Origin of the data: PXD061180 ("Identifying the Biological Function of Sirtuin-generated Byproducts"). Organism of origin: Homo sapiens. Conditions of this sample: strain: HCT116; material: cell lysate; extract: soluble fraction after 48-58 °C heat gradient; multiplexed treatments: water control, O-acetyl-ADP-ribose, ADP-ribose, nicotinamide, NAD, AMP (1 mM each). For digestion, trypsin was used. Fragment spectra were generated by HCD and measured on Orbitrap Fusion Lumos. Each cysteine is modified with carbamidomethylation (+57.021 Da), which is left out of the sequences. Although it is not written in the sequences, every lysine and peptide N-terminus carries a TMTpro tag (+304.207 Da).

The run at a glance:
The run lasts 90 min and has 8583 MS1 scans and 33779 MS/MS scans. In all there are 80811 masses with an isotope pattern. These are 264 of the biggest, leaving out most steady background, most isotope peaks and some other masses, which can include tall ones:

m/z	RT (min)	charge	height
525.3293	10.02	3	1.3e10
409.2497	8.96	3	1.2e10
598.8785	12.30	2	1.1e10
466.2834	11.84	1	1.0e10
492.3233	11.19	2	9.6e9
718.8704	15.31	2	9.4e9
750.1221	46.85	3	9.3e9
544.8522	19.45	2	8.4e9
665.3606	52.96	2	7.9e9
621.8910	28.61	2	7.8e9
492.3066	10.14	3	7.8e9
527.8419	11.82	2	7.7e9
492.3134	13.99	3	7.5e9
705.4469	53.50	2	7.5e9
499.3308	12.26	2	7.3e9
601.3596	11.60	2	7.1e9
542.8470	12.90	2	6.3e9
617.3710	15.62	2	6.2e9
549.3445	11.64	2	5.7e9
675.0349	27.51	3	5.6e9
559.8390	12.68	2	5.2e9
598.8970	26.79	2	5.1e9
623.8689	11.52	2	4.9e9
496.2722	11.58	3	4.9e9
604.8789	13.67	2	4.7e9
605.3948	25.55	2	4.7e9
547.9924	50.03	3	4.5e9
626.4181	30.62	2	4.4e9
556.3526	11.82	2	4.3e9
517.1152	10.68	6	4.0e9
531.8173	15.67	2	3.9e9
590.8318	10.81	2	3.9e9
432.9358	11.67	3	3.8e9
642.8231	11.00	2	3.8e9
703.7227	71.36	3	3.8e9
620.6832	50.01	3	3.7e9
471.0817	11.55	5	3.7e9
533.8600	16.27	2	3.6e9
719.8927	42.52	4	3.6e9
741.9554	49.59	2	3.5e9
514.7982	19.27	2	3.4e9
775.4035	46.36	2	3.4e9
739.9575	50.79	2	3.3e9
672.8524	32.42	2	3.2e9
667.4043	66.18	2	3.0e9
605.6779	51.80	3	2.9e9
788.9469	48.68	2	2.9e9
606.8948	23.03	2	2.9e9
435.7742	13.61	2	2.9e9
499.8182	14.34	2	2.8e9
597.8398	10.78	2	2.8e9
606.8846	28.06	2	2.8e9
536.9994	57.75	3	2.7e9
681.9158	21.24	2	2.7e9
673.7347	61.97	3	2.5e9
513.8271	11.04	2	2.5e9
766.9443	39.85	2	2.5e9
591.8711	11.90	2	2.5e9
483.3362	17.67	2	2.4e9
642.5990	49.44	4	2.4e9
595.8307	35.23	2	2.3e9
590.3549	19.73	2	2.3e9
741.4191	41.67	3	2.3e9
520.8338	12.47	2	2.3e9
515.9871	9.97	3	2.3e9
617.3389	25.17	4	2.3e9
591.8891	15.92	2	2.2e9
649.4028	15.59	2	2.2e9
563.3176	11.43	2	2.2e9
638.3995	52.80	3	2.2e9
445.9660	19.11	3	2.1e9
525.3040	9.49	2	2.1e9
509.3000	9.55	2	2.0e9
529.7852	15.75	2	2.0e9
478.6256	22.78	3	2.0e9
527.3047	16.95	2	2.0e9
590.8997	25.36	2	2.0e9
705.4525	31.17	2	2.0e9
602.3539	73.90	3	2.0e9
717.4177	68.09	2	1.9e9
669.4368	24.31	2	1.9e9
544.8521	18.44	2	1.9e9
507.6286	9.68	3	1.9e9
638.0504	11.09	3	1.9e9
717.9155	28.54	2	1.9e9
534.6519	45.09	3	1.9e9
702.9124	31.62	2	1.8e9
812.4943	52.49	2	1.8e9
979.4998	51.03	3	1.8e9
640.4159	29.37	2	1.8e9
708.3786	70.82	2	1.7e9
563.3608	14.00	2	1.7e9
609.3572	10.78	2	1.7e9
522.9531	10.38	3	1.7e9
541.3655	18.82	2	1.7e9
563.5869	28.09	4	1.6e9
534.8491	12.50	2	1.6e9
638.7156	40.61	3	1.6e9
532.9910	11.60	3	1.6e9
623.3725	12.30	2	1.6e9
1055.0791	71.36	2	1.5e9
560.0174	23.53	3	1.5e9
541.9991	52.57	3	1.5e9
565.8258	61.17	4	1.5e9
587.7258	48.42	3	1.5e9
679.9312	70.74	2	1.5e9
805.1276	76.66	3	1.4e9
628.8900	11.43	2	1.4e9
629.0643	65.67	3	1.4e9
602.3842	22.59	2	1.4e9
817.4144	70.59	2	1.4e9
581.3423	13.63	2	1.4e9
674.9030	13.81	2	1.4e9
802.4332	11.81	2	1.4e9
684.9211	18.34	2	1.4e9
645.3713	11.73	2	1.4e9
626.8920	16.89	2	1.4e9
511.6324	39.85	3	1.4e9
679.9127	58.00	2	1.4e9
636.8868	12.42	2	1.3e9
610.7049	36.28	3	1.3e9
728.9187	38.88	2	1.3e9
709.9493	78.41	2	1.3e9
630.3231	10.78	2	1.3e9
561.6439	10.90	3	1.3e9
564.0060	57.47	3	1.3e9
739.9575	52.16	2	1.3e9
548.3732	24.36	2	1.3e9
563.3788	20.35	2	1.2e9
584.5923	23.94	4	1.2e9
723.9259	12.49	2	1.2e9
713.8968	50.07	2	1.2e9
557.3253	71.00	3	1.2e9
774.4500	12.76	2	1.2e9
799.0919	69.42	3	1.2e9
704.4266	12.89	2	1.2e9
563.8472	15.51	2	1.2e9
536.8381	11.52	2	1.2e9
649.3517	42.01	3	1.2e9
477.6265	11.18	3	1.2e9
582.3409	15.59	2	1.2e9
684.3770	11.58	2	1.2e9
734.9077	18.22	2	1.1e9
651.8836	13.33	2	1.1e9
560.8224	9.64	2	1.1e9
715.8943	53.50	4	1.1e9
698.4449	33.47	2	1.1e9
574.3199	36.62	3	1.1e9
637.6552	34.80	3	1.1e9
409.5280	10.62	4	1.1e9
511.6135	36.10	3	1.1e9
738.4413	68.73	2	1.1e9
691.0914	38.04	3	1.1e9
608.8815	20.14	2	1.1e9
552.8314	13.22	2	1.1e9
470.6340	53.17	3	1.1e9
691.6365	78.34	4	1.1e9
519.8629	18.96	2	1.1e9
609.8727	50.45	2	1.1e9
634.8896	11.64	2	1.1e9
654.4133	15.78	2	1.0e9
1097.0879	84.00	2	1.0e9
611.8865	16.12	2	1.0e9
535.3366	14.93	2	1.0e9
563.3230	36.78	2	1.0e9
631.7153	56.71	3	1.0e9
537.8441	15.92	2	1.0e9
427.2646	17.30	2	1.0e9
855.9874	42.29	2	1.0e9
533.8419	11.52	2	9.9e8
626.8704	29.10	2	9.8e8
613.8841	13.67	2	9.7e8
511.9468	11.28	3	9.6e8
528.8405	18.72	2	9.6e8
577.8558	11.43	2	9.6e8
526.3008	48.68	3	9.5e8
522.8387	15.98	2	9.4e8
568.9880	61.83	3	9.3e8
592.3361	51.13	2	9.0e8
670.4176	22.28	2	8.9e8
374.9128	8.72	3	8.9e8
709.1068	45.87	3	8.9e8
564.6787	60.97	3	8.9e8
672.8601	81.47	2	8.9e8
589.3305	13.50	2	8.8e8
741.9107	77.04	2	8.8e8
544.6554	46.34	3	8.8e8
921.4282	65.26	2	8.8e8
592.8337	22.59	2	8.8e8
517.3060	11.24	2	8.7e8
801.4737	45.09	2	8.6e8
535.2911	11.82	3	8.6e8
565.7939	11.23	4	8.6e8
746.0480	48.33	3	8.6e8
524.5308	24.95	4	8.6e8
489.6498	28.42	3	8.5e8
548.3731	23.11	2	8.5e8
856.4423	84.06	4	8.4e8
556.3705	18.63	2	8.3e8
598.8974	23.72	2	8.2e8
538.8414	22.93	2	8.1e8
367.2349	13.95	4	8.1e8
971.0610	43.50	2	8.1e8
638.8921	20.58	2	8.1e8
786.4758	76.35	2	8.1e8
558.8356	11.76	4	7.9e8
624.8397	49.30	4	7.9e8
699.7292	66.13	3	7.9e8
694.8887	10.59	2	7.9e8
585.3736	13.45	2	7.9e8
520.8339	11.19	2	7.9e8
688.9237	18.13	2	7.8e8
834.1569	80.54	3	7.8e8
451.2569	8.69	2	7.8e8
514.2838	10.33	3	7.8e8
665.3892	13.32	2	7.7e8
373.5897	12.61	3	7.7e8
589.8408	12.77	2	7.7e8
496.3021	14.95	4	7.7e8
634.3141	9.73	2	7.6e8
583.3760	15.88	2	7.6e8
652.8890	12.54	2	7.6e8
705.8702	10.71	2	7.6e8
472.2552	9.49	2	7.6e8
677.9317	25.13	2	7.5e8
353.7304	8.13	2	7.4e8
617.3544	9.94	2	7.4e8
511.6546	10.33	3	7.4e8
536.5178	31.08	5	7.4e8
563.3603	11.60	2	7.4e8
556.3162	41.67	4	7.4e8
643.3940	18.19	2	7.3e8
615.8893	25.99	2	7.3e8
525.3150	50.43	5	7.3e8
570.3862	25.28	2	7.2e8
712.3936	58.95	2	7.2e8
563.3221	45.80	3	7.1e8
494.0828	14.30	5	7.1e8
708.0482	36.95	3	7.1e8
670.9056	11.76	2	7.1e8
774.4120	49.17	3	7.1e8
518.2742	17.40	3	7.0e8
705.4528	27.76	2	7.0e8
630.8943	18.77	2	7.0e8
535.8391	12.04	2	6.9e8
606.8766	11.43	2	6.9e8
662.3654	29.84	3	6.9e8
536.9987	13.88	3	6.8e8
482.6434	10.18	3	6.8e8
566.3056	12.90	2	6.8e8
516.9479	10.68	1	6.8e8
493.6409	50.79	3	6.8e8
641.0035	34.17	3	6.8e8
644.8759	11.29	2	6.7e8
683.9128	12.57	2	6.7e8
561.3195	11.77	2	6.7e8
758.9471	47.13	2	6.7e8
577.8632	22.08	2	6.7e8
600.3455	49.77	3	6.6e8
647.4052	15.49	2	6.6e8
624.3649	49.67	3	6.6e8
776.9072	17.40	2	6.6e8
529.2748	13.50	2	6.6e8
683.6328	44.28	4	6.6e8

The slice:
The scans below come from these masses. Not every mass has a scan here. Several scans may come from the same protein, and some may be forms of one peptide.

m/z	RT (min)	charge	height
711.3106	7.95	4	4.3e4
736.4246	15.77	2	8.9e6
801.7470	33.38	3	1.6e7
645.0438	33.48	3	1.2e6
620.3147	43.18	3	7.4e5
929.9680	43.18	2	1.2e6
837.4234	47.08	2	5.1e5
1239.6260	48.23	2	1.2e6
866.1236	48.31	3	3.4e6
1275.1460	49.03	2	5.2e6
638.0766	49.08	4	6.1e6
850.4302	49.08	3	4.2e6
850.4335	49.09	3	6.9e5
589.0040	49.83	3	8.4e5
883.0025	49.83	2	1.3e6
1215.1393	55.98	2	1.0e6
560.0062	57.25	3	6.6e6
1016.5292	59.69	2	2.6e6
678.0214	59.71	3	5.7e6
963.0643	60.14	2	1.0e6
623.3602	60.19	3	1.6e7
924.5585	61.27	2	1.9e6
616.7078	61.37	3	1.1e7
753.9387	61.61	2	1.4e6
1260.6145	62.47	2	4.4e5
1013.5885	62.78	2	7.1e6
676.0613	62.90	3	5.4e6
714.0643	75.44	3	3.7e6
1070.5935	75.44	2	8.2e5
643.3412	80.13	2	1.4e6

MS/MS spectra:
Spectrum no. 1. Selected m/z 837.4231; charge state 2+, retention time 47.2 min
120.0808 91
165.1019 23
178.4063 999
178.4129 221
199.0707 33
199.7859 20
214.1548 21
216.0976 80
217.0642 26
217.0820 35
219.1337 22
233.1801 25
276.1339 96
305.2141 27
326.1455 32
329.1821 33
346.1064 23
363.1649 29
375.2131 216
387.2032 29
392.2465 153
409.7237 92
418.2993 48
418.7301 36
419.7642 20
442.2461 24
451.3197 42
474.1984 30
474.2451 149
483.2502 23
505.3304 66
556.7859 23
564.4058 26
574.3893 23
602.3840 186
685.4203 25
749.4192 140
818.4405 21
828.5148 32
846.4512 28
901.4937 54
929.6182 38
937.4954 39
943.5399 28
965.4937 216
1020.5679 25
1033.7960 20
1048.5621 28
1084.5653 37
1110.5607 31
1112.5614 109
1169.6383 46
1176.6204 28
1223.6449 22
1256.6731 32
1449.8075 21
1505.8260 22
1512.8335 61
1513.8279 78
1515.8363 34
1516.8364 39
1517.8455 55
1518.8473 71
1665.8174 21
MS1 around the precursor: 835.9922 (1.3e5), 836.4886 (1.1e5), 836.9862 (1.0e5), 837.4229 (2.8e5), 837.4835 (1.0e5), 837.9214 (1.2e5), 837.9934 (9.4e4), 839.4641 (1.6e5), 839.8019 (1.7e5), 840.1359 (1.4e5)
Peak labels: y2 +IS at 219.1337 | b1 +S at 392.2465 | b3 +PL at 602.3840 | b4 +M(+15.99) at 749.4192 | b6 +SE at 965.4937 | b7 +F at 1112.5614 | y3-H2O at 329.1821 | b4-CH4SO at 685.4203 | b5-H2O at 818.4405 | b6-CH4SO at 901.4937 | b7-CH4SO at 1048.5621 | b8-CH4SO at 1176.6204 | a3 at 574.3893 | a6 at 937.4954 | a7 at 1084.5653 | internal-FQS at 363.1649 | F immonium at 120.0808 | intact tag at 305.2141
Proposed peptide: SPLM(+15.99)SEFQSQIS
Certainty: confident
Other candidates: none
Protein: Cullin-associated NEDD8-dissociated protein 1 (CAND1, Q86VP6)

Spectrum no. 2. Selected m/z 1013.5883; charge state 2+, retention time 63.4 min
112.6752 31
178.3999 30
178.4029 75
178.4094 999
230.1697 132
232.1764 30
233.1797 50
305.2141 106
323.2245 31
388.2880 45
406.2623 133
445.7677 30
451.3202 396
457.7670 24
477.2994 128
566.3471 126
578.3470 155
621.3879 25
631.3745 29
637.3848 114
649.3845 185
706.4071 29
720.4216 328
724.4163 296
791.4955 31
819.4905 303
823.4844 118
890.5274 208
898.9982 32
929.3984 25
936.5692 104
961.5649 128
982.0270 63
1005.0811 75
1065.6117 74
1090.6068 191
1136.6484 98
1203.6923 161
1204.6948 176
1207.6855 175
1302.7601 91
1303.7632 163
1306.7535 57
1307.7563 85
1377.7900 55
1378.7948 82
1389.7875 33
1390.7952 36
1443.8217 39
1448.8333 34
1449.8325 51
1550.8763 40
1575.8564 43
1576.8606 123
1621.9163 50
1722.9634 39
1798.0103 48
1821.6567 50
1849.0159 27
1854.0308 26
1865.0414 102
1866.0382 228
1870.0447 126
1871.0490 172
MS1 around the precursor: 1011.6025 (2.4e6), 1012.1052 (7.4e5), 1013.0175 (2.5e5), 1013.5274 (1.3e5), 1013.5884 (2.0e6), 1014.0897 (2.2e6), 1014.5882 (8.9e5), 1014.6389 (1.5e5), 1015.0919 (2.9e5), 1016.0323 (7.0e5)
Peak labels: y1 +K at 451.3202 | y2 +D at 566.3471 | y3 +A at 637.3848 | y4 +S at 724.4163 | y5 +V at 823.4844 | y6 +L at 936.5692 | y7 +E at 1065.6117 | y8 +A at 1136.6484 | y9 +A at 1207.6855 | y10 +V at 1306.7535 | y11 +A at 1377.7900 | y12 +A at 1448.8333 | b1 +T at 406.2623 | b2 +A at 477.2994 | b3 +T at 578.3470 | b4 +A at 649.3845 | b5 +A at 720.4216 | b6 +V at 819.4905 | b7 +A at 890.5274 | b8 +A at 961.5649 | b9 +E at 1090.6068 | b10 +L at 1203.6923 | b11 +V at 1302.7601 | b12 +S at 1389.7875 | b14 +AD at 1575.8564 | y4-H2O at 706.4071 | b4-H2O at 631.3745 | a4 at 621.3879 | a6 at 791.4955 | parent-NH3++ at 1005.0811 | intact tag at 305.2141 | b10 M+1 at 1204.6948 | y10 M+1 at 1307.7563 | y11 M+1 at 1378.7948 | b12 M+1 at 1390.7952 | y12 M+1 at 1449.8325
Proposed peptide: TATAAVAAELVSADK
Certainty: confident
Other candidates: none
Protein: Nuclear autoantigenic sperm protein (NASP, P49321)

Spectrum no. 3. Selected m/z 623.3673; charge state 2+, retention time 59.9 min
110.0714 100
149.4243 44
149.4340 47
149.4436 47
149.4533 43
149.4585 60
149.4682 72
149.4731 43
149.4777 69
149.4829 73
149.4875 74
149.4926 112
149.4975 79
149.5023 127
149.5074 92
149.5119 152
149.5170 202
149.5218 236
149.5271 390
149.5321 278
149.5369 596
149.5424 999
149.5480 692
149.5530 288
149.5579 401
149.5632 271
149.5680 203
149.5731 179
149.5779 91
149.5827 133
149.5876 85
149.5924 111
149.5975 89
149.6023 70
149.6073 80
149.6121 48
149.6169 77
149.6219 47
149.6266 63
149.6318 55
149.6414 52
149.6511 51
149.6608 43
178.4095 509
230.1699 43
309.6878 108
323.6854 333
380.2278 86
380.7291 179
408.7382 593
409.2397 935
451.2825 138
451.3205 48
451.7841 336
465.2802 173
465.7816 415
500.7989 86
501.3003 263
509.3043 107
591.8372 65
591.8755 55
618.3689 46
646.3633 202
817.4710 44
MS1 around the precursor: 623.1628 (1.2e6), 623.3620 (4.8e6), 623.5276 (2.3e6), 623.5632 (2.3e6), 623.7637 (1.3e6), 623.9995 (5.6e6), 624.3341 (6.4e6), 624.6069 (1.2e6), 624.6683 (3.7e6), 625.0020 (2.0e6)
Peak labels: b2 +FG at 509.3043 | b3 +H at 646.3633 | b4++ +L at 380.2278 | b5++ +G at 408.7382 | b6++ +L at 465.2802 | b7++ +A at 500.7989 | a3 at 618.3689 | H immonium at 110.0714
Proposed peptide: FGHLGLAIN
Certainty: tentative
Other candidates: none
Protein: Probable ATP-dependent RNA helicase DDX6 (DDX6, P26196), if the peptide is right

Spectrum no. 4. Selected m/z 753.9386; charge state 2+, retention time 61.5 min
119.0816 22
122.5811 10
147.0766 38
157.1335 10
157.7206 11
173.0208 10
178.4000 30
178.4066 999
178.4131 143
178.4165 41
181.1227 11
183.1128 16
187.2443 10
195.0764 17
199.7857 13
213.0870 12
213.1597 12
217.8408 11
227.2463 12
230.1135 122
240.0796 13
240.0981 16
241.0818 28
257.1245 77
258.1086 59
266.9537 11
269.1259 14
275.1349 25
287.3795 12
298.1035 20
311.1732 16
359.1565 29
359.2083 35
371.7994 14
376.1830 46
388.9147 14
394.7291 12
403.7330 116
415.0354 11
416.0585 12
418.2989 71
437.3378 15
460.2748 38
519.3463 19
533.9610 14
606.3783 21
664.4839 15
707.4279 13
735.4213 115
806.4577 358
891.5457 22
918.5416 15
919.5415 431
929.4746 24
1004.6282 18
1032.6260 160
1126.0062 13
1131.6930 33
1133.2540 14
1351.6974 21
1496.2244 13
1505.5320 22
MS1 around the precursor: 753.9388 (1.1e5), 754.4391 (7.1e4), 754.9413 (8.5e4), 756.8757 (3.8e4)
Peak labels: y1 +Q at 147.0766 | y2 +Q at 275.1349 | y3 +T at 376.1830 | b1 +I at 418.2989 | b2 +T at 519.3463 | b3 +S at 606.3783 | b4 +E at 735.4213 | b5 +A at 806.4577 | b6 +L at 919.5415 | b7 +L at 1032.6260 | b8 +V at 1131.6930 | y2-H2O at 257.1245 | y2-NH3 at 258.1086 | y3-NH3 at 359.1565 | a4 at 707.4279 | a6 at 891.5457 | a7 at 1004.6282
Proposed peptide: ITSEALLVTQQ
Certainty: confident
Other candidates: none
Protein: Cullin-associated NEDD8-dissociated protein 1 (CAND1, Q86VP6)

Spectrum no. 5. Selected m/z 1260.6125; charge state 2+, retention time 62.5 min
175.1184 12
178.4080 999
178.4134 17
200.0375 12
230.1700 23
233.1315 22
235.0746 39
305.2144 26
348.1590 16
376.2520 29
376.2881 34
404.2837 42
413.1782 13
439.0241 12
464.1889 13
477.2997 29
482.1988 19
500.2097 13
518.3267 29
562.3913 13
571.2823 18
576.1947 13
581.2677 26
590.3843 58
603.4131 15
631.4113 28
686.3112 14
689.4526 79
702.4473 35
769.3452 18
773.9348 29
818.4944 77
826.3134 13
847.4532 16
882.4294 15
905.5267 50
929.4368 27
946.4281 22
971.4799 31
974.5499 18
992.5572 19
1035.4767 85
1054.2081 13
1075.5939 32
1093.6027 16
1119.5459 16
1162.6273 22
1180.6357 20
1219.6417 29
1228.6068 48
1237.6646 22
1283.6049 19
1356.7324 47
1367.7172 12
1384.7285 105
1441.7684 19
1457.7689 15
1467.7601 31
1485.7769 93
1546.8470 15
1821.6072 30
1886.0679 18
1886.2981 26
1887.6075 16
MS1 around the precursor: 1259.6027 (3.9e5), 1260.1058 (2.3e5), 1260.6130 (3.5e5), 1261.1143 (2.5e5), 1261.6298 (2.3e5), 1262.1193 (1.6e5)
Peak labels: y12 at 1035.4767 | y14 +FT at 1283.6049 | b1 +A at 376.2520 | b2 +T at 477.2997 | b3 +L at 590.3843 | b4 +V at 689.4526 | b5 +E at 818.4944 | b6 +S at 905.5267 | b7 +S at 992.5572 | b8 +T at 1093.6027 | b9 +S at 1180.6357 | b10 +G at 1237.6646 | b11 +F at 1384.7285 | b12 +T at 1485.7769 | y12-CH4SO at 971.4799 | b7-H2O at 974.5499 | b8-H2O at 1075.5939 | b9-H2O at 1162.6273 | b10-H2O at 1219.6417 | b12-H2O at 1467.7601 | a3 at 562.3913 | a11 at 1356.7324 | internal-SM(+15.99)I at 348.1590 | internal-PGGGGS at 413.1782 | intact tag at 305.2144
Proposed peptide: ATLVESSTSGFTPGGGGSSVSM(+15.99)IA
Certainty: tentative
Other candidates: ATLVESSTSGFTP(+15.99)GGGGSSVSMIA [doubtful]
These differ only in where the modification sits.
Protein: Nuclear autoantigenic sperm protein (NASP, P49321)

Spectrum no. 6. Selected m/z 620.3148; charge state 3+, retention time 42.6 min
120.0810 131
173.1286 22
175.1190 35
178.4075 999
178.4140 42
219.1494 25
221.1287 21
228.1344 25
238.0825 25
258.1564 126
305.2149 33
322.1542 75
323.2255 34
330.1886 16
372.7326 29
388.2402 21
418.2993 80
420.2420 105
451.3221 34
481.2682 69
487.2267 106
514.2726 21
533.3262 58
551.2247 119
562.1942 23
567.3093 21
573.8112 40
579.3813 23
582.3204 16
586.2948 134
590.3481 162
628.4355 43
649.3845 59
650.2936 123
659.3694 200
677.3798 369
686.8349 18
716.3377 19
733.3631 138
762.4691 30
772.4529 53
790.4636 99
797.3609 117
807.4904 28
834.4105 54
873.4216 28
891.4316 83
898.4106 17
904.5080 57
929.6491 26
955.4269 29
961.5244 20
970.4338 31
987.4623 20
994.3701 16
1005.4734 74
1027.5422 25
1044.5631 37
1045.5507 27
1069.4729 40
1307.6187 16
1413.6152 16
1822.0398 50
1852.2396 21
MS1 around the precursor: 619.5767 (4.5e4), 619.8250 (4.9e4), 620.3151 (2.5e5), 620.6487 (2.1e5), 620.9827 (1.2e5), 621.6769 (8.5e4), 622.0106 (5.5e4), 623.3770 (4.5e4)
Peak labels: y1 +R at 175.1190 | y2 +M(+15.99) at 322.1542 | y4 +ND at 551.2247 | y5 +V at 650.2936 | y6 +F at 797.3609 | y7 +T at 898.4106 | y8 +G at 955.4269 | y9 +N at 1069.4729 | b1 +D at 420.2420 | b2 +L at 533.3262 | b3 +G at 590.3481 | b4 +S at 677.3798 | b5 +L at 790.4636 | b6 +N at 904.5080 | b7 +G at 961.5244 | y2-CH4SO at 258.1564 | y4-CH4SO at 487.2267 | y5-CH4SO at 586.2948 | y6-CH4SO at 733.3631 | y7-CH4SO at 834.4105 | y8-CH4SO at 891.4316 | y9-CH4SO at 1005.4734 | b4-H2O at 659.3694 | b5-H2O at 772.4529 | b8-H2O at 1044.5631 | b8-NH3 at 1045.5507 | a4 at 649.3845 | a5 at 762.4691 | internal-LN at 228.1344 | F immonium at 120.0810 | intact tag at 305.2149
Proposed peptide: DLGSLNGTFVNDM(+15.99)R
Certainty: confident
Other candidates: none
Protein: Centrosomal protein of 170 kDa protein B (CEP170B, Q9Y4F5)

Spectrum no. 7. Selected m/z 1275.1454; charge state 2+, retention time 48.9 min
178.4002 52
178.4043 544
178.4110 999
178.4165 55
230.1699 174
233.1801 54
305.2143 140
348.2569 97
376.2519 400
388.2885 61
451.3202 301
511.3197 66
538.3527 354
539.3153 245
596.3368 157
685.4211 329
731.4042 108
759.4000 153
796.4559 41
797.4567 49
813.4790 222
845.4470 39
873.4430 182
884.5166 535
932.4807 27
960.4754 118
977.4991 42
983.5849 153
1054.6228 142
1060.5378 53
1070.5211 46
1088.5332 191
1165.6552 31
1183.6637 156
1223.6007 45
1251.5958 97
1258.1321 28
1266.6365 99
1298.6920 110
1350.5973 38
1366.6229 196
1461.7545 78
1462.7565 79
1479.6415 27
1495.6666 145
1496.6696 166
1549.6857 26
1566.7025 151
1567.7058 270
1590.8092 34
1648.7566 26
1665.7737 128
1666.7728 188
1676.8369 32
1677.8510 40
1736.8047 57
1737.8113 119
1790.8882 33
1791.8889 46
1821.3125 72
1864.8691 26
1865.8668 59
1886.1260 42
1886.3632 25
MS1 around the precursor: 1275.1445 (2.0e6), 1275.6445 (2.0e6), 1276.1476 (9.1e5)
Peak labels: y1 +K at 451.3202 | y2 +S at 538.3527 | y3 +F at 685.4211 | y4 +Q at 813.4790 | y5 +A at 884.5166 | y6 +V at 983.5849 | y7 +A at 1054.6228 | y8 +E at 1183.6637 | y9 +D at 1298.6920 | y10 +Y at 1461.7545 | y12 +SQ at 1676.8369 | y13 +N at 1790.8882 | b1 +A at 376.2519 | b2 +Y at 539.3153 | b3 +G at 596.3368 | b4 +Y at 759.4000 | b5 +N at 873.4430 | b6 +S at 960.4754 | b7 +Q at 1088.5332 | b8 +Y at 1251.5958 | b9 +D at 1366.6229 | b10 +E at 1495.6666 | b11 +A at 1566.7025 | b12 +V at 1665.7737 | b13 +A at 1736.8047 | b14 +Q at 1864.8691 | y4-NH3 at 796.4559 | y8-H2O at 1165.6552 | b7-H2O at 1070.5211 | b11-NH3 at 1549.6857 | b12-NH3 at 1648.7566 | a1 at 348.2569 | a2 at 511.3197 | a4 at 731.4042 | a5 at 845.4470 | a6 at 932.4807 | a7 at 1060.5378 | a8 at 1223.6007 | parent-NH3++ at 1266.6365 | intact tag at 305.2143 | y10 M+1 at 1462.7565 | b10 M+1 at 1496.6696 | b11 M+1 at 1567.7058 | b12 M+1 at 1666.7728 | y12 M+1 at 1677.8510 | y13 M+1 at 1791.8889
Proposed peptide: AYGYNSQYDEAVAQFSK
Certainty: confident
Other candidates: none
Protein: Nuclear autoantigenic sperm protein (NASP, P49321)

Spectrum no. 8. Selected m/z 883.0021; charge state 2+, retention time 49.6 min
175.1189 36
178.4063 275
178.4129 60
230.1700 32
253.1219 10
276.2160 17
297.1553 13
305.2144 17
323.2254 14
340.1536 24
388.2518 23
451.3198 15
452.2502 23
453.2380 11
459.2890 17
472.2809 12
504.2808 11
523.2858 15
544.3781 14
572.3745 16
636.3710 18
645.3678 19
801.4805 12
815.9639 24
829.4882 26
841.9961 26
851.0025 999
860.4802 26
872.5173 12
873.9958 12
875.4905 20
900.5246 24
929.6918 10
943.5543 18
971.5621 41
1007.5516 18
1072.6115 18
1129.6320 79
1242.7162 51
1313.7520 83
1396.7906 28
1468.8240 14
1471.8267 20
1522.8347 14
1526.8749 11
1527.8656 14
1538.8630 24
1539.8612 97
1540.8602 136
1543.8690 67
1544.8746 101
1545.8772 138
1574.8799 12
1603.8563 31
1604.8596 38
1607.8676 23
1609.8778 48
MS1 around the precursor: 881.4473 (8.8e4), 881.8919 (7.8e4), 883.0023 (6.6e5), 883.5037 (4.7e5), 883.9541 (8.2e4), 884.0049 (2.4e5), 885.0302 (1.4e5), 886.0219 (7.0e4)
Peak labels: y1 +R at 175.1189 | y6 at 645.3678 | y8 +AL at 829.4882 | y9 +A at 900.5246 | y10 +A at 971.5621 | y11 +T at 1072.6115 | y12 +G at 1129.6320 | y13 +L at 1242.7162 | y14 +A at 1313.7520 | b1 +M(+15.99) at 452.2502 | b2 +A at 523.2858 | b3 +L at 636.3710 | b8 at 1007.5516 | b2-CH4SO at 459.2890 | b3-CH4SO at 572.3745 | b6-CH4SO at 801.4805 | b7-CH4SO at 872.5173 | b8-CH4SO at 943.5543 | parent-CH4SO++ at 851.0025 | parent-H2O++ at 873.9958 | intact tag at 305.2144
Proposed peptide: M(+15.99)ALGTAAALGSNVIR
Certainty: confident
Other candidates: none
Protein: Melanophilin (MLPH, Q9BV36)

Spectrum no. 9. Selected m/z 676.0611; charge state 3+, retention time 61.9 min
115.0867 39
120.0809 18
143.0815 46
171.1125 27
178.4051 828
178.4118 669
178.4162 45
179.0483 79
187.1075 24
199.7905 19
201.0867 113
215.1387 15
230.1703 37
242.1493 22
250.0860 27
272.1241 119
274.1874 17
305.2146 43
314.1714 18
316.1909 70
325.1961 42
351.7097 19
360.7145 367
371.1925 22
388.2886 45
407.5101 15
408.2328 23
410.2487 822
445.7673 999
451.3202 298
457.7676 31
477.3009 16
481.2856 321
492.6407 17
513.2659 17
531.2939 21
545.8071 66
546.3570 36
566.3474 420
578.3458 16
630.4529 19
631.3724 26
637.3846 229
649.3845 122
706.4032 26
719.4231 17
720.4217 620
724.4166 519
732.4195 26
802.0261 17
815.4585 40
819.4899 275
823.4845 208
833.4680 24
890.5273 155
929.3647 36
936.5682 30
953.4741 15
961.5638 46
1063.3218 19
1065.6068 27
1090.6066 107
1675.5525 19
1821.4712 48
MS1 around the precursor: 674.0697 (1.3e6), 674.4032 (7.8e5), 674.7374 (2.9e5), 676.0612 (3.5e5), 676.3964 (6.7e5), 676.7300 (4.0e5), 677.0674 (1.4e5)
The same neutral mass as scan 2, in a different charge state, but 2 min earlier. The peaks in common include scan 2's b9, y1, y2, y3, y4, y5, y6 and y7.
Peak labels: y1 +K at 451.3202 | y2 +D at 566.3474 | y3 +A at 637.3846 | y4 +S at 724.4166 | y5 +V at 823.4845 | y6 +L at 936.5682 | y7 +E at 1065.6068 | b2 +TA at 477.3009 | b3 +T at 578.3458 | b4 +A at 649.3845 | b5 +A at 720.4217 | b6 +V at 819.4899 | b7 +A at 890.5273 | b8 +A at 961.5638 | b9 +E at 1090.6066 | y4-H2O at 706.4032 | b4-H2O at 631.3724 | internal-AAV at 242.1493 | internal-AAE at 272.1241 | internal-AEL at 314.1714 | internal-VAAE at 371.1925 | intact tag at 305.2146
Proposed peptide: TATAAVAAELVSADK
Certainty: confident
Other candidates: none
Protein: Nuclear autoantigenic sperm protein (NASP, P49321)

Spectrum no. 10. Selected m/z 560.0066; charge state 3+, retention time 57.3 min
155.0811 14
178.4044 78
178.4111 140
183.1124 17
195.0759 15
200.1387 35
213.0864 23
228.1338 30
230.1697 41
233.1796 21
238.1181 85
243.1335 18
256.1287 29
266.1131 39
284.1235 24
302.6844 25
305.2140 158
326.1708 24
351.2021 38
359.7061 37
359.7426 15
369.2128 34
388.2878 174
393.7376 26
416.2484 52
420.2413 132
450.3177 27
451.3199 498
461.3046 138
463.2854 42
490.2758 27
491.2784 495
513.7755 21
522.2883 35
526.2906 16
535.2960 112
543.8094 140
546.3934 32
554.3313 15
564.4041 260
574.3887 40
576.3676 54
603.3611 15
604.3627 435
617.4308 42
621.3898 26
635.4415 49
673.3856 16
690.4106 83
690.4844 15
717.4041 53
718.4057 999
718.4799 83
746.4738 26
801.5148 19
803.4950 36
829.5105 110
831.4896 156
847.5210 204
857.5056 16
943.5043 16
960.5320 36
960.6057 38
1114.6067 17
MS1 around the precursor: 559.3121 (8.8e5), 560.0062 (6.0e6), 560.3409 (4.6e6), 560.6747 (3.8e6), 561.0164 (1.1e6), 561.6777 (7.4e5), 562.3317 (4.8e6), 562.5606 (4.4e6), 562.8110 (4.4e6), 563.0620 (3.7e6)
Peak labels: y1 +K at 451.3199 | y2 +I at 564.4041 | y3 +A at 635.4415 | y4 +T(-18.01) at 718.4799 | y4++ at 359.7426 | y5 +E at 847.5210 | y6 +I at 960.6057 | b1 +D at 420.2413 | b2 +A at 491.2784 | b3 +L at 604.3627 | b4 +N at 718.4057 | b5 +I at 831.4896 | b6 +E at 960.5320 | b8 +T(-18.01)A at 1114.6067 | y2-H2O at 546.3934 | y3-H2O at 617.4308 | y5-H2O at 829.5105 | b6-NH3 at 943.5043 | a2 at 463.2854 | a3 at 576.3676 | a4 at 690.4106 | a5 at 803.4950 | parent-NH3+++ at 554.3313 | internal-T(-18.01)A at 155.0811 | internal-ET(-18.01)-H2O at 195.0759 | internal-LN-CO at 200.1387 | internal-ET(-18.01) at 213.0864 | internal-LN at 228.1338 | internal-IE at 243.1335 | internal-ET(-18.01)A-H2O at 266.1131 | internal-ET(-18.01)A at 284.1235 | internal-IET(-18.01) at 326.1708 | intact tag at 305.2140
Proposed peptide: DALNIET(-18.01)AIK
Certainty: fairly confident
Other candidates: none
Protein: Annexin A2 (ANXA2, P07355) (or a close relative)

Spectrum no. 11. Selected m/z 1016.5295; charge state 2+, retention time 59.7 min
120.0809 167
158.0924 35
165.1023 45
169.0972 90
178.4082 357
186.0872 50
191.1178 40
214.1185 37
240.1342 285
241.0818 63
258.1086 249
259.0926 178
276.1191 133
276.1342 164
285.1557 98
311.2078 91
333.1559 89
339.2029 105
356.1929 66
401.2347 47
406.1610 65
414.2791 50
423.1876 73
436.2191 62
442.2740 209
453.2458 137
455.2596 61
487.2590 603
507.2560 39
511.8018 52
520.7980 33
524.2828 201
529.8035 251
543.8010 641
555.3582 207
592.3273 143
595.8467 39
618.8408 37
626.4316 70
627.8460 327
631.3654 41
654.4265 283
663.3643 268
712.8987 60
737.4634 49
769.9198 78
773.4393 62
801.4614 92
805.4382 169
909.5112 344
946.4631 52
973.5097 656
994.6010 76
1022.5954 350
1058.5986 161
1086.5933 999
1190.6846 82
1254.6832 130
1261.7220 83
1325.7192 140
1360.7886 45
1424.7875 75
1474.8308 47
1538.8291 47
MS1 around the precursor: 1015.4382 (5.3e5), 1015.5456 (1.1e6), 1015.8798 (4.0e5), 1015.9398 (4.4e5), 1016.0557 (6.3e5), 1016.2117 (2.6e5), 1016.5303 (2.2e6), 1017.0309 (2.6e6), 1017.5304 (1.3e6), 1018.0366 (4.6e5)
Peak labels: y2 +QE at 276.1191 | y3 +F at 423.1876 | y9 at 946.4631 | b1 +H at 442.2740 | b2 +L at 555.3582 | b3 +V at 654.4265 | b4 +M(+15.99) at 801.4614 | b6 +GD at 973.5097 | b7 +I at 1086.5933 | b8++ +P at 592.3273 | b9 +A at 1254.6832 | b9++ at 627.8460 | b10 +A at 1325.7192 | b10++ at 663.3643 | b11 +V at 1424.7875 | b11++ at 712.8987 | b12 +N at 1538.8291 | b12++ at 769.9198 | b13++ +A at 805.4382 | y2-H2O at 258.1086 | y2-NH3 at 259.0926 | y3-NH3 at 406.1610 | b4-CH4SO at 737.4634 | b6-CH4SO at 909.5112 | b7-CH4SO at 1022.5954 | b9-CH4SO at 1190.6846 | b9-H2O++ at 618.8408 | b10-CH4SO at 1261.7220 | b11-CH4SO at 1360.7886 | b12-CH4SO at 1474.8308 | a1 at 414.2791 | a3 at 626.4316 | a7 at 1058.5986 | internal-NA-CO at 158.0924 | internal-PA at 169.0972 | internal-NA at 186.0872 | internal-VN at 214.1185 | internal-PAA at 240.1342 | internal-FQ at 276.1342 | internal-AVN at 285.1557 | internal-NAF at 333.1559 | internal-PAAV at 339.2029 | internal-AAVN at 356.1929 | internal-PAAVN at 453.2458 | internal-PAAVNA at 524.2828 | F immonium at 120.0809
Proposed peptide: HLVM(+15.99)GDIPAAVNAFQE
Certainty: confident
Other candidates: none
Protein: Nuclear autoantigenic sperm protein (NASP, P49321)

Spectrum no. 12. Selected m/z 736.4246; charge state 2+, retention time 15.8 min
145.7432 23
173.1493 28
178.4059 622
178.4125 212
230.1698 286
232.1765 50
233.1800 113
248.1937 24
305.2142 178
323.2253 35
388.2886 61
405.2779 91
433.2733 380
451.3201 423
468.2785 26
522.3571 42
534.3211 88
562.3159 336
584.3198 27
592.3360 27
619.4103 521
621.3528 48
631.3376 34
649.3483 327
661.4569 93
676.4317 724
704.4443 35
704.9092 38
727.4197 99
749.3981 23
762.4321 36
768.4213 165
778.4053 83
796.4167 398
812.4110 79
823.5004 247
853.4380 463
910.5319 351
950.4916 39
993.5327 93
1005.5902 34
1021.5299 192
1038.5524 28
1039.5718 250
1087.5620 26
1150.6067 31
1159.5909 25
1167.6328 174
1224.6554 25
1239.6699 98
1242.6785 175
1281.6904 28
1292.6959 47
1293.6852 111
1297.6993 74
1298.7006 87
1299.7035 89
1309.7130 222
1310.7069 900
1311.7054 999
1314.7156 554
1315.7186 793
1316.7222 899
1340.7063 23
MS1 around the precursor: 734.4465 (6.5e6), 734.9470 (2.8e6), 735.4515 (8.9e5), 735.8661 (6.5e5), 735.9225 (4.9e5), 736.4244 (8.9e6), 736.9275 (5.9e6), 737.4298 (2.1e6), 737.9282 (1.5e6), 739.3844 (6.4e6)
Peak labels: y1 +K at 451.3201 | y2 +A at 522.3571 | y3 +P at 619.4103 | y4 +G at 676.4317 | y5 +F at 823.5004 | y6 +S at 910.5319 | y7 +E at 1039.5718 | b1 +Q at 433.2733 | b2 +E at 562.3159 | b3 +S at 649.3483 | b4 +F at 796.4167 | b5 +G at 853.4380 | b6 +P at 950.4916 | b7 +A at 1021.5299 | b3-H2O at 631.3376 | b4-H2O at 778.4053 | a1 at 405.2779 | a2 at 534.3211 | a3 at 621.3528 | a4 at 768.4213 | a7 at 993.5327 | parent-H2O++ at 727.4197 | intact tag at 305.2142
Proposed peptide: QESFGPAK
Certainty: confident
Other candidates: none
Protein: Cdc42 effector protein 3 (CDC42EP3, Q9UKI2)

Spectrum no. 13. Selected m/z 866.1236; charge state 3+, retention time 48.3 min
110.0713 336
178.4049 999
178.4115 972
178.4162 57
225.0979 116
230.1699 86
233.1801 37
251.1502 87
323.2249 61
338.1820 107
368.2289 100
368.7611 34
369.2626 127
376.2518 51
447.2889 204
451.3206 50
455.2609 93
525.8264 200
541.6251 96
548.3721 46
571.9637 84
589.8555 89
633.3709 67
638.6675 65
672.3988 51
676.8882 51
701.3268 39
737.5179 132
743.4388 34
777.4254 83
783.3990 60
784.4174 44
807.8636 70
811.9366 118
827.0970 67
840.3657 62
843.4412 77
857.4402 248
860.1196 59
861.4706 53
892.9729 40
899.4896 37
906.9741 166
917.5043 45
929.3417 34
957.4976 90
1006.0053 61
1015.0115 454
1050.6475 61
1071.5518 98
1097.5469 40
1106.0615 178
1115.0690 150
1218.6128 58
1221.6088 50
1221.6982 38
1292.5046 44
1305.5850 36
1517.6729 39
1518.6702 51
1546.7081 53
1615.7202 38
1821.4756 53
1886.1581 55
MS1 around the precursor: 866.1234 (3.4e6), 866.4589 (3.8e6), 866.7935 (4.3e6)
Peak labels: y3 +HLV at 368.2289 | y4 +S at 455.2609 | y7 +TDI at 784.4174 | y15 at 1546.7081 | b1 +K at 737.5179 | b1++ at 369.2626 | b4 +PTD at 1050.6475 | b4++ at 525.8264 | b6++ +GA at 589.8555 | b7++ +S at 633.3709 | b8++ +S at 676.8882 | b10++ +SN at 777.4254 | b11++ +C at 857.4402 | b12++ +V at 906.9741 | b13++ +T at 957.4976 | b14++ +D at 1015.0115 | b15++ +I at 1071.5518 | b16++ +S at 1115.0690 | b14-H2O++ at 1006.0053 | b16-H2O++ at 1106.0615 | parent-H2O+++ at 860.1196 | internal-SH at 225.0979 | internal-HL at 251.1502 | internal-ISH at 338.1820 | H immonium at 110.0713
Proposed peptide: KPTDGASSSNCVTDISHLV
Certainty: confident
Other candidates: none
Protein: Nuclear autoantigenic sperm protein (NASP, P49321)

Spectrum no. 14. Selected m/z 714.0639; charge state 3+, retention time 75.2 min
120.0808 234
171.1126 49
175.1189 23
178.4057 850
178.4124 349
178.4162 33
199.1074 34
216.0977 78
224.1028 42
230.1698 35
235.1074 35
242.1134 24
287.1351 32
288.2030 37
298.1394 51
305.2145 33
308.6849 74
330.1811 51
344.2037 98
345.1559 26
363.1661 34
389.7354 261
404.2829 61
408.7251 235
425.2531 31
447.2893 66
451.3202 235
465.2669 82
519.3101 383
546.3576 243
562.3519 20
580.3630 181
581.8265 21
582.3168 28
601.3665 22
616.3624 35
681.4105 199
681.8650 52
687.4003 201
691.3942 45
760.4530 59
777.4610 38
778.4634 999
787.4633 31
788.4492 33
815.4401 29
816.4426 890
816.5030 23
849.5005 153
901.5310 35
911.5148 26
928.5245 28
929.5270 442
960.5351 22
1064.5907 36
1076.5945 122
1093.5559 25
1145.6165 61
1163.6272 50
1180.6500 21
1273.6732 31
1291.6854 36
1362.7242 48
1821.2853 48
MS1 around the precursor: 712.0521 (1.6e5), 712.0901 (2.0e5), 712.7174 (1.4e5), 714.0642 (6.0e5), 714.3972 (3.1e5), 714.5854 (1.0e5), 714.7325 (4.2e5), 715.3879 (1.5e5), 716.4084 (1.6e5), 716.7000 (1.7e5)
Peak labels: y1 +K at 451.3202 | y2 +E at 580.3630 | y3 +T at 681.4105 | y4 +P at 778.4634 | y4++ at 389.7354 | y5 +A at 849.5005 | y5++ at 425.2531 | y7 +SQ at 1064.5907 | b1 +V at 404.2829 | b2 +D at 519.3101 | b3 +P at 616.3624 | b4 +A at 687.4003 | b5 +E at 816.4426 | b6 +L at 929.5270 | b7 +F at 1076.5945 | b8 +S at 1163.6272 | b9 +Q at 1291.6854 | b10 +A at 1362.7242 | y2-H2O at 562.3519 | y4-H2O at 760.4530 | y6-NH3 at 960.5351 | b6-H2O at 911.5148 | b8-H2O at 1145.6165 | b9-H2O at 1273.6732 | a5 at 788.4492 | a6 at 901.5310 | internal-PT-CO at 171.1126 | internal-PT at 199.1074 | internal-SQ at 216.0977 | internal-FS at 235.1074 | internal-SQA at 287.1351 | internal-PAE at 298.1394 | internal-FSQ-H2O at 345.1559 | internal-FSQ at 363.1661 | F immonium at 120.0808 | intact tag at 305.2145
Proposed peptide: VDPAELFSQAPTEK
Certainty: confident
Other candidates: none
Protein: DNA topoisomerase 3-beta-1 (TOP3B, O95985)

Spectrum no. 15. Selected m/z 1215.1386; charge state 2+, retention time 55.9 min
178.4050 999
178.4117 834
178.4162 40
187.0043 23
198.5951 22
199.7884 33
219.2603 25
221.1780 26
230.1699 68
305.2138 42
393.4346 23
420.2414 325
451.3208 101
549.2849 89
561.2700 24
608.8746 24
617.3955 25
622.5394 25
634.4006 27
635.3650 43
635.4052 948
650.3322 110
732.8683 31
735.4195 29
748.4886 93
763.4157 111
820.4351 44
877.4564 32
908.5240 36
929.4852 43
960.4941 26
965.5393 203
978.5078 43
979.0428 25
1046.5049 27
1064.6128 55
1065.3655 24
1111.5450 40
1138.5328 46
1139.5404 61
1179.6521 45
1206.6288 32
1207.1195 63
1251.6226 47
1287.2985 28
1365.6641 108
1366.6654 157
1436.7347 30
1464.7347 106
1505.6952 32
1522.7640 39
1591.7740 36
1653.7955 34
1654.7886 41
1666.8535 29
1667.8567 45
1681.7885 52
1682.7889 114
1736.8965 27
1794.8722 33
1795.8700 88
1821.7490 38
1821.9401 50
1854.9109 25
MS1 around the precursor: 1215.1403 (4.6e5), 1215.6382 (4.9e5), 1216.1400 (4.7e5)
Peak labels: y1 +K at 451.3208 | y3 +PS at 635.4052 | y4 +I at 748.4886 | y5 +C at 908.5240 | y6 +G at 965.5393 | y7 +V at 1064.6128 | y13 at 1666.8535 | b1 +N(+0.98) at 420.2414 | b2 +E at 549.2849 | b3 +T at 650.3322 | b4 +L at 763.4157 | b5 +G at 820.4351 | b6 +G at 877.4564 | b7 +T at 978.5078 | b8 +C at 1138.5328 | b9 +L at 1251.6226 | b10 +N at 1365.6641 | b11 +V at 1464.7347 | b13 +GC at 1681.7885 | b14 +I at 1794.8722 | y3-H2O at 617.3955 | b7-H2O at 960.4941 | a4 at 735.4195 | a11 at 1436.7347 | a13 at 1653.7955 | parent-NH3++ at 1206.6288 | intact tag at 305.2138 | b8 M+1 at 1139.5404 | b10 M+1 at 1366.6654 | a13 M+1 at 1654.7886 | y13 M+1 at 1667.8567
Proposed peptide: N(+0.98)ETLGGTCLNVGCIPSK
Certainty: confident
Other candidates: none
Protein: Dihydrolipoyl dehydrogenase, mitochondrial (DLD, P09622)

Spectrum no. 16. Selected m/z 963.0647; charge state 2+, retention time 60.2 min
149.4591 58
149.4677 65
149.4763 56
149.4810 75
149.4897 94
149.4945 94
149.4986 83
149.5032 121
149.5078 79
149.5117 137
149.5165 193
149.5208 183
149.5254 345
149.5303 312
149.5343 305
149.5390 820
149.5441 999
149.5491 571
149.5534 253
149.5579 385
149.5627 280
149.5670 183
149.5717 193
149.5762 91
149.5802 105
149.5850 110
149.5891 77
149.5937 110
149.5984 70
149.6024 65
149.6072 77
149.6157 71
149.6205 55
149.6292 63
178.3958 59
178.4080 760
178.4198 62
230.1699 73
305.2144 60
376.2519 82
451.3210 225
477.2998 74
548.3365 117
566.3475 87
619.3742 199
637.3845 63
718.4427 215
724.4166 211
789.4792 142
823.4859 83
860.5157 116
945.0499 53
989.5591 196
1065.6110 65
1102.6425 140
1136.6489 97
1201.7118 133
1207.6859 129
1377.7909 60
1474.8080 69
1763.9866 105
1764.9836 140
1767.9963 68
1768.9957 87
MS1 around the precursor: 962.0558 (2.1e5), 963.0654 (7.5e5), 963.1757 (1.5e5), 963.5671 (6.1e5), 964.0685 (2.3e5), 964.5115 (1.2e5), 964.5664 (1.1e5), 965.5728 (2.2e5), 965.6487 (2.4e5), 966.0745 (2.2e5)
Relative to scan 9, this peptide measures about 101.05 Da lighter. Shared peaks include that scan's y1, y2, y3, y4, y5 and y7. Moved by the same mass: scan 9's b2 to 376.2519 (b1 here), b3 to 477.2998 (b2 here), b4 to 548.3365 (b3 here), b5 to 619.3742 (b4 here), b6 to 718.4427 (b5 here).
Peak labels: y1 +K at 451.3210 | y2 +D at 566.3475 | y3 +A at 637.3845 | y4 +S at 724.4166 | y5 +V at 823.4859 | y7 +EL at 1065.6110 | y8 +A at 1136.6489 | y9 +A at 1207.6859 | y11 +AV at 1377.7909 | b1 +A at 376.2519 | b2 +T at 477.2998 | b3 +A at 548.3365 | b4 +A at 619.3742 | b5 +V at 718.4427 | b6 +A at 789.4792 | b7 +A at 860.5157 | b8 +E at 989.5591 | b9 +L at 1102.6425 | b10 +V at 1201.7118 | b13 +SAD at 1474.8080 | intact tag at 305.2144
Proposed peptide: ATAAVAAELVSADK
Certainty: confident
Other candidates: none
Protein: Nuclear autoantigenic sperm protein (NASP, P49321)

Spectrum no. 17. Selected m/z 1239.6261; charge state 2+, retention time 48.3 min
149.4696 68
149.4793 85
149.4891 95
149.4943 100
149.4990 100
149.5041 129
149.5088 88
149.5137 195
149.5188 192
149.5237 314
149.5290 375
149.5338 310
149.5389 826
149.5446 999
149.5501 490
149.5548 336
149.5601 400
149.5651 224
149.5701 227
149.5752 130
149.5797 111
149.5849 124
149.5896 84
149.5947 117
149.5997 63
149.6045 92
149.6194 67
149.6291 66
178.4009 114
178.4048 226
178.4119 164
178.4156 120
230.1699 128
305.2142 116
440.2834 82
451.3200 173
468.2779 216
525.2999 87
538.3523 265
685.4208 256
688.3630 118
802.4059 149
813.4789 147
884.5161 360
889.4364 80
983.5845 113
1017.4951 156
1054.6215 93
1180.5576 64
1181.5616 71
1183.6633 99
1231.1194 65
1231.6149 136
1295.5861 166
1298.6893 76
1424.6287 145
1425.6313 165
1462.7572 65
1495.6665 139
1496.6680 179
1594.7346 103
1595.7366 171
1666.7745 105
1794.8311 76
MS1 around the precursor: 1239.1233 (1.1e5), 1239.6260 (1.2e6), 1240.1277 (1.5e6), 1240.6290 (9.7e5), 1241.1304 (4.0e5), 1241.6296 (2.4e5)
Compared with scan 7, this peptide measures about 71.04 Da lighter. Shared peaks include that scan's y2, y3, y4, y5, y6, y7, y8 and y9. Moved by the same mass: that scan's b2 to 468.2779 (b1 here), b3 to 525.2999 (b2 here), b4 to 688.3630 (b3 here), b5 to 802.4059 (b4 here), b6 to 889.4364 (b5 here).
Peak labels: y1 +K at 451.3200 | y2 +S at 538.3523 | y3 +F at 685.4208 | y4 +Q at 813.4789 | y5 +A at 884.5161 | y6 +V at 983.5845 | y7 +A at 1054.6215 | y8 +E at 1183.6633 | y9 +D at 1298.6893 | b1 +Y at 468.2779 | b2 +G at 525.2999 | b3 +Y at 688.3630 | b4 +N at 802.4059 | b5 +S at 889.4364 | b6 +Q at 1017.4951 | b7 +Y at 1180.5576 | b8 +D at 1295.5861 | b9 +E at 1424.6287 | b10 +A at 1495.6665 | b11 +V at 1594.7346 | a1 at 440.2834 | parent-NH3++ at 1231.1194 | intact tag at 305.2142 | b7 M+1 at 1181.5616 | parent-NH3++ M+1 at 1231.6149 | b9 M+1 at 1425.6313 | b10 M+1 at 1496.6680 | b11 M+1 at 1595.7366
Proposed peptide: YGYNSQYDEAVAQFSK
Certainty: confident
Other candidates: none
Protein: Nuclear autoantigenic sperm protein (NASP, P49321)

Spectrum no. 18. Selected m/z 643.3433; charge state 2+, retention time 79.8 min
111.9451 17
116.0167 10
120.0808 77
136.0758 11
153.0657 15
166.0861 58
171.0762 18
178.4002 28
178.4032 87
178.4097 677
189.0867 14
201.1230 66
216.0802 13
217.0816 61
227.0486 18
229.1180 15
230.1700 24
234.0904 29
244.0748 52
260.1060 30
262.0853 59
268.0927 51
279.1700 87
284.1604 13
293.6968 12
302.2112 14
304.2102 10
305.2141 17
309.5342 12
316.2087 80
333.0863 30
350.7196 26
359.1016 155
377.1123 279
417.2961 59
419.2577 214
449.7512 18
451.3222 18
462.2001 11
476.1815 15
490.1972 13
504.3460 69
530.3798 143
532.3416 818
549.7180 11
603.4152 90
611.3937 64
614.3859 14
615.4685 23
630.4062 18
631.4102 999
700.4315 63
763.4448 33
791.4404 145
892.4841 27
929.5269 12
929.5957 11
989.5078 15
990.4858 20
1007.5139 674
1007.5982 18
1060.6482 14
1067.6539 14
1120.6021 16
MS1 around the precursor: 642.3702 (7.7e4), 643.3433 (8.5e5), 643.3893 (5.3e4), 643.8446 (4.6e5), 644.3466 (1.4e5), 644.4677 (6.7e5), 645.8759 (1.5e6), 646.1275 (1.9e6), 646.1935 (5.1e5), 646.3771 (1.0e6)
Peak labels: y1 +F at 166.0861 | y2 +L at 279.1700 | b1 +N at 419.2577 | b2 +L at 532.3416 | b3 +V at 631.4102 | b4 +C at 791.4404 | b5 +T at 892.4841 | b6 +D at 1007.5139 | b7 +L at 1120.6021 | b3-NH3 at 614.3859 | b6-H2O at 989.5078 | b6-NH3 at 990.4858 | a2 at 504.3460 | a3 at 603.4152 | a4 at 763.4448 | internal-TD-CO at 189.0867 | internal-DL-CO at 201.1230 | internal-TD at 217.0816 | internal-DL at 229.1180 | internal-CT-CO at 234.0904 | internal-CT-H2O at 244.0748 | internal-VC at 260.1060 | internal-CT at 262.0853 | internal-CTD-H2O at 359.1016 | internal-CTD at 377.1123 | internal-VCTD at 476.1815 | internal-CTDL at 490.1972 | F immonium at 120.0808 | intact tag at 305.2141
Proposed peptide: NLVCTDLF
Certainty: confident
Other candidates: none
Protein: Probable ATP-dependent RNA helicase DDX6 (DDX6, P26196)

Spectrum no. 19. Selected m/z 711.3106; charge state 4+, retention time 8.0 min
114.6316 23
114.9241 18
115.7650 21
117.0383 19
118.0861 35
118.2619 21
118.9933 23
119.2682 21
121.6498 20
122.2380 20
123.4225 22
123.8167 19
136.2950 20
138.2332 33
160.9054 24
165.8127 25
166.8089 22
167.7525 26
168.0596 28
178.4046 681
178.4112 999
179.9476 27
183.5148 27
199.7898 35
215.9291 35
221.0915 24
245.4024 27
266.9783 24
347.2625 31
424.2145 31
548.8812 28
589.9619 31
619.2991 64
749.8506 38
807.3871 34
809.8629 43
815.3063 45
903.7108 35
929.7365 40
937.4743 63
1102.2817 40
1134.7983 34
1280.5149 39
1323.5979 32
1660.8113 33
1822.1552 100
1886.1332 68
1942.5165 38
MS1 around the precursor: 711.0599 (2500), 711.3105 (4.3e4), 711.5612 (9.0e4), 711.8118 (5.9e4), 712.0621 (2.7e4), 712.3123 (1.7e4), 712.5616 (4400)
Peak labels: none
Proposed peptide: no peptide assigned

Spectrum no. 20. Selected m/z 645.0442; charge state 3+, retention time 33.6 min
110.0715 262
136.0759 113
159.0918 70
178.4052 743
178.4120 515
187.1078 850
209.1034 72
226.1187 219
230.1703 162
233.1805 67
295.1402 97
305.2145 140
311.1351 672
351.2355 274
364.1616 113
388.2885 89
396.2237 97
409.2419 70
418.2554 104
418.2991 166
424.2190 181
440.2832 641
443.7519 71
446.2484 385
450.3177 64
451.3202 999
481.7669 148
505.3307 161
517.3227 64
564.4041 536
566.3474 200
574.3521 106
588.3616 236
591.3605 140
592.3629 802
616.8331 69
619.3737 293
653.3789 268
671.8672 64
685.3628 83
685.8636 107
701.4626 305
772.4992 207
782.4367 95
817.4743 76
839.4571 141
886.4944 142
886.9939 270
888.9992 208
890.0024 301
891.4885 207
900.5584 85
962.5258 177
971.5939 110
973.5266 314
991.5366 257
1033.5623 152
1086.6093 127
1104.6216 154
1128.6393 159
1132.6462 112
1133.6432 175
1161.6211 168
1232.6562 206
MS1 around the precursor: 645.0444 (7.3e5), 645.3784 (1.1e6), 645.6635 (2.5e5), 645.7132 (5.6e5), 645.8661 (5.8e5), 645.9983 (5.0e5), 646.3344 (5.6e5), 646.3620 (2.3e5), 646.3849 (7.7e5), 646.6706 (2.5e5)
Peak labels: y1 +K at 451.3202 | y2 +L at 564.4041 | y3 +H at 701.4626 | y3++ at 351.2355 | y4 +A at 772.4992 | y5 +Q at 900.5584 | y6 +A at 971.5939 | b5 at 891.4885 | b6 +A at 962.5258 | b7 +A at 1033.5623 | b8 +Q at 1161.6211 | b9 +A at 1232.6562 | b10++ +H at 685.3628 | H immonium at 110.0715 | Y immonium at 136.0759 | intact tag at 305.2145 | b10++ M+1 at 685.8636
Proposed peptide: E(-18.01)AQLYAAQAHLK
Certainty: fairly confident
Other candidates: none
Protein: Nuclear autoantigenic sperm protein (NASP, P49321)

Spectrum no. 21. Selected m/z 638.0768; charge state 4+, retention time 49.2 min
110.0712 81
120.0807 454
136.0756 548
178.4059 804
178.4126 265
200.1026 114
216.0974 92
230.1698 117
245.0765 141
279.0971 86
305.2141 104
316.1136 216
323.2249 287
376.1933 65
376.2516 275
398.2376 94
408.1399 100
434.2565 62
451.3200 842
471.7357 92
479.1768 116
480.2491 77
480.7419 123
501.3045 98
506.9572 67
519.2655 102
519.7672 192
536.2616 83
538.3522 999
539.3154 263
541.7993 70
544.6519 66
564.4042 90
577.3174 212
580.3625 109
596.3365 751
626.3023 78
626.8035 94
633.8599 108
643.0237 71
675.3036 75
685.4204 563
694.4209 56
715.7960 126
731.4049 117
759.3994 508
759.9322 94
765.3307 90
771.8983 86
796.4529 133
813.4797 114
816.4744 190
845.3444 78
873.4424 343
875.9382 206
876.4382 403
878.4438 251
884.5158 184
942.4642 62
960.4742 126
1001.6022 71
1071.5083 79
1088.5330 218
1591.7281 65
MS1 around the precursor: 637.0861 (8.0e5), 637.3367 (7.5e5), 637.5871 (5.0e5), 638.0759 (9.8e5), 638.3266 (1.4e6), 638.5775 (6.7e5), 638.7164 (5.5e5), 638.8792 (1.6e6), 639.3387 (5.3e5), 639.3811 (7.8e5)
The same neutral mass as scan 7, in a different charge state and at about the same time. The peaks in common include that scan's b5, b6, b7, y1, y2, y3, y4 and y5.
Peak labels: y1 +K at 451.3200 | y2 +S at 538.3522 | y3 +F at 685.4204 | y4 +Q at 813.4797 | y5 +A at 884.5158 | b1 +A at 376.2516 | b2 +Y at 539.3154 | b3 +G at 596.3365 | b4 +Y at 759.3994 | b5 +N at 873.4424 | b6 +S at 960.4742 | b7 +Q at 1088.5330 | y4-NH3 at 796.4529 | y4-H2O++ at 398.2376 | b6-H2O at 942.4642 | b7-NH3 at 1071.5083 | a4 at 731.4049 | internal-AQ at 200.1026 | internal-SQ at 216.0974 | internal-DE at 245.0765 | internal-YD at 279.0971 | internal-DEA at 316.1136 | internal-YDE at 408.1399 | internal-YDEA at 479.1768 | F immonium at 120.0807 | Y immonium at 136.0756 | intact tag at 305.2141
Proposed peptide: AYGYNSQYDEAVAQFSK
Certainty: confident
Other candidates: none
Protein: Nuclear autoantigenic sperm protein (NASP, P49321)

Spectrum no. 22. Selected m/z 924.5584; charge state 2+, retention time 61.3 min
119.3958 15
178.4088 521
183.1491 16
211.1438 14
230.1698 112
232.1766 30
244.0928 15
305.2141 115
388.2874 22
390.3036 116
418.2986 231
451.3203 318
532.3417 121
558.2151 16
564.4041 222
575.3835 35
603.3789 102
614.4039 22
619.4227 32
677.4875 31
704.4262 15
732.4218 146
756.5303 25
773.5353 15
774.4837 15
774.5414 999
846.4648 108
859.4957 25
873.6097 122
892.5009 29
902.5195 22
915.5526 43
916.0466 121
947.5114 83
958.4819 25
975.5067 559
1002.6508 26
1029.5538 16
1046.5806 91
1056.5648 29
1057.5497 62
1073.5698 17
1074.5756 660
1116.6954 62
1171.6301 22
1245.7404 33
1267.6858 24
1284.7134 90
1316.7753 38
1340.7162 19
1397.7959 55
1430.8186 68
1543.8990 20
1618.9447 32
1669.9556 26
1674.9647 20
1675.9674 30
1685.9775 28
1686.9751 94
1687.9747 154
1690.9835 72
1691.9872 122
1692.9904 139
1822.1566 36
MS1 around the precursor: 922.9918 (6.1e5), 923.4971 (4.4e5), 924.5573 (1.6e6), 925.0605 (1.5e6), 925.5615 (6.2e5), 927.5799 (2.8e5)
Peak labels: y1 +K at 451.3203 | y2 +L at 564.4041 | y3 +I at 677.4875 | y4 +P at 774.5414 | y5 +V at 873.6097 | y6 +E at 1002.6508 | y7 +N at 1116.6954 | y8 +E at 1245.7404 | y9 +A at 1316.7753 | y10 +N at 1430.8186 | b1 +I at 418.2986 | b2 +N at 532.3417 | b3 +A at 603.3789 | b4 +E at 732.4218 | b5 +N at 846.4648 | b6 +E at 975.5067 | b7 +V at 1074.5756 | b8 +P at 1171.6301 | b9 +I at 1284.7134 | b10 +L at 1397.7959 | y4-H2O at 756.5303 | b6-NH3 at 958.4819 | b7-H2O at 1056.5648 | b7-NH3 at 1057.5497 | b9-NH3 at 1267.6858 | a1 at 390.3036 | a3 at 575.3835 | a4 at 704.4262 | a6 at 947.5114 | a7 at 1046.5806 | parent-H2O++ at 915.5526 | parent-NH3++ at 916.0466 | internal-PI-CO at 183.1491 | internal-PI at 211.1438 | internal-EN at 244.0928 | intact tag at 305.2141
Proposed peptide: INAENEVPILK
Certainty: confident
Other candidates: none
Protein: Centrosomal protein of 170 kDa protein B (CEP170B, Q9Y4F5)

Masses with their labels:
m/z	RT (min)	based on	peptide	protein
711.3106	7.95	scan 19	unknown	-
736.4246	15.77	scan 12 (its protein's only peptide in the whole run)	QESFGPAK	CDC42EP3 (rests on one peptide)
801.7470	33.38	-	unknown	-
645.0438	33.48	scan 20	E(-18.01)AQLYAAQAHLK	NASP
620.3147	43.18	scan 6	DLGSLNGTFVNDM(+15.99)R	CEP170B
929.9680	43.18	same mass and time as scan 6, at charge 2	DLGSLNGTFVNDM(+15.99)R	CEP170B
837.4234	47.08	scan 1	SPLM(+15.99)SEFQSQIS	CAND1
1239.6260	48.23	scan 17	YGYNSQYDEAVAQFSK	NASP
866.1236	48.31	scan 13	KPTDGASSSNCVTDISHLV	NASP
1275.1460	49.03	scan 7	AYGYNSQYDEAVAQFSK	NASP
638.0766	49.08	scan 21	AYGYNSQYDEAVAQFSK	NASP
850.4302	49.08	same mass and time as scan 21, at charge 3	AYGYNSQYDEAVAQFSK	NASP
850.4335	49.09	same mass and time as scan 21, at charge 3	AYGYNSQYDEAVAQFSK	NASP
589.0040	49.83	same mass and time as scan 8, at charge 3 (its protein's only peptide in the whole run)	M(+15.99)ALGTAAALGSNVIR	MLPH (rests on one peptide)
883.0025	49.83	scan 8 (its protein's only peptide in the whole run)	M(+15.99)ALGTAAALGSNVIR	MLPH (rests on one peptide)
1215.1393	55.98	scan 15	N(+0.98)ETLGGTCLNVGCIPSK	DLD
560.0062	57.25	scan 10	DALNIET(-18.01)AIK	ANXA2 (or a close relative)
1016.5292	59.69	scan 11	HLVM(+15.99)GDIPAAVNAFQE	NASP
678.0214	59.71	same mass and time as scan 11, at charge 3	HLVM(+15.99)GDIPAAVNAFQE	NASP
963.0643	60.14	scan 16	ATAAVAAELVSADK	NASP
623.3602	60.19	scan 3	FGHLGLAIN (uncertain)	DDX6, if the peptide is right
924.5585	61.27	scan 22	INAENEVPILK	CEP170B
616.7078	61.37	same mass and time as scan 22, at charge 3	INAENEVPILK	CEP170B
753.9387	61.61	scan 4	ITSEALLVTQQ	CAND1
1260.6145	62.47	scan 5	ATLVESSTSGFTPGGGGSSVSM(+15.99)IA (site uncertain)	NASP
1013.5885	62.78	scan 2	TATAAVAAELVSADK	NASP
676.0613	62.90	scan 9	TATAAVAAELVSADK	NASP
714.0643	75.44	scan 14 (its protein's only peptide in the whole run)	VDPAELFSQAPTEK	TOP3B (rests on one peptide)
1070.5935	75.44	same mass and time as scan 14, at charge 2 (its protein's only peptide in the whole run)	VDPAELFSQAPTEK	TOP3B (rests on one peptide)
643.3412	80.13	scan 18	NLVCTDLF	DDX6

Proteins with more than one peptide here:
- Scans 1 and 4: 2 peptides of Cullin-associated NEDD8-dissociated protein 1 (CAND1, Q86VP6). These scans cover residues 535-545 and 1192-1203 of its 1230 residues.
- Scans 2, 5, 7, 9, 11, 13, 16, 17, 20 and 21: 8 peptides of Nuclear autoantigenic sperm protein (NASP, P49321). These scans cover residues 6-20, 53-68, 536-547, 593-609, 672-695 and 698-716 of its 788 residues.
- Scans 6 and 22: 2 peptides of Centrosomal protein of 170 kDa protein B (CEP170B, Q9Y4F5). These scans cover residues 59-72 and 1476-1486 of its 1589 residues.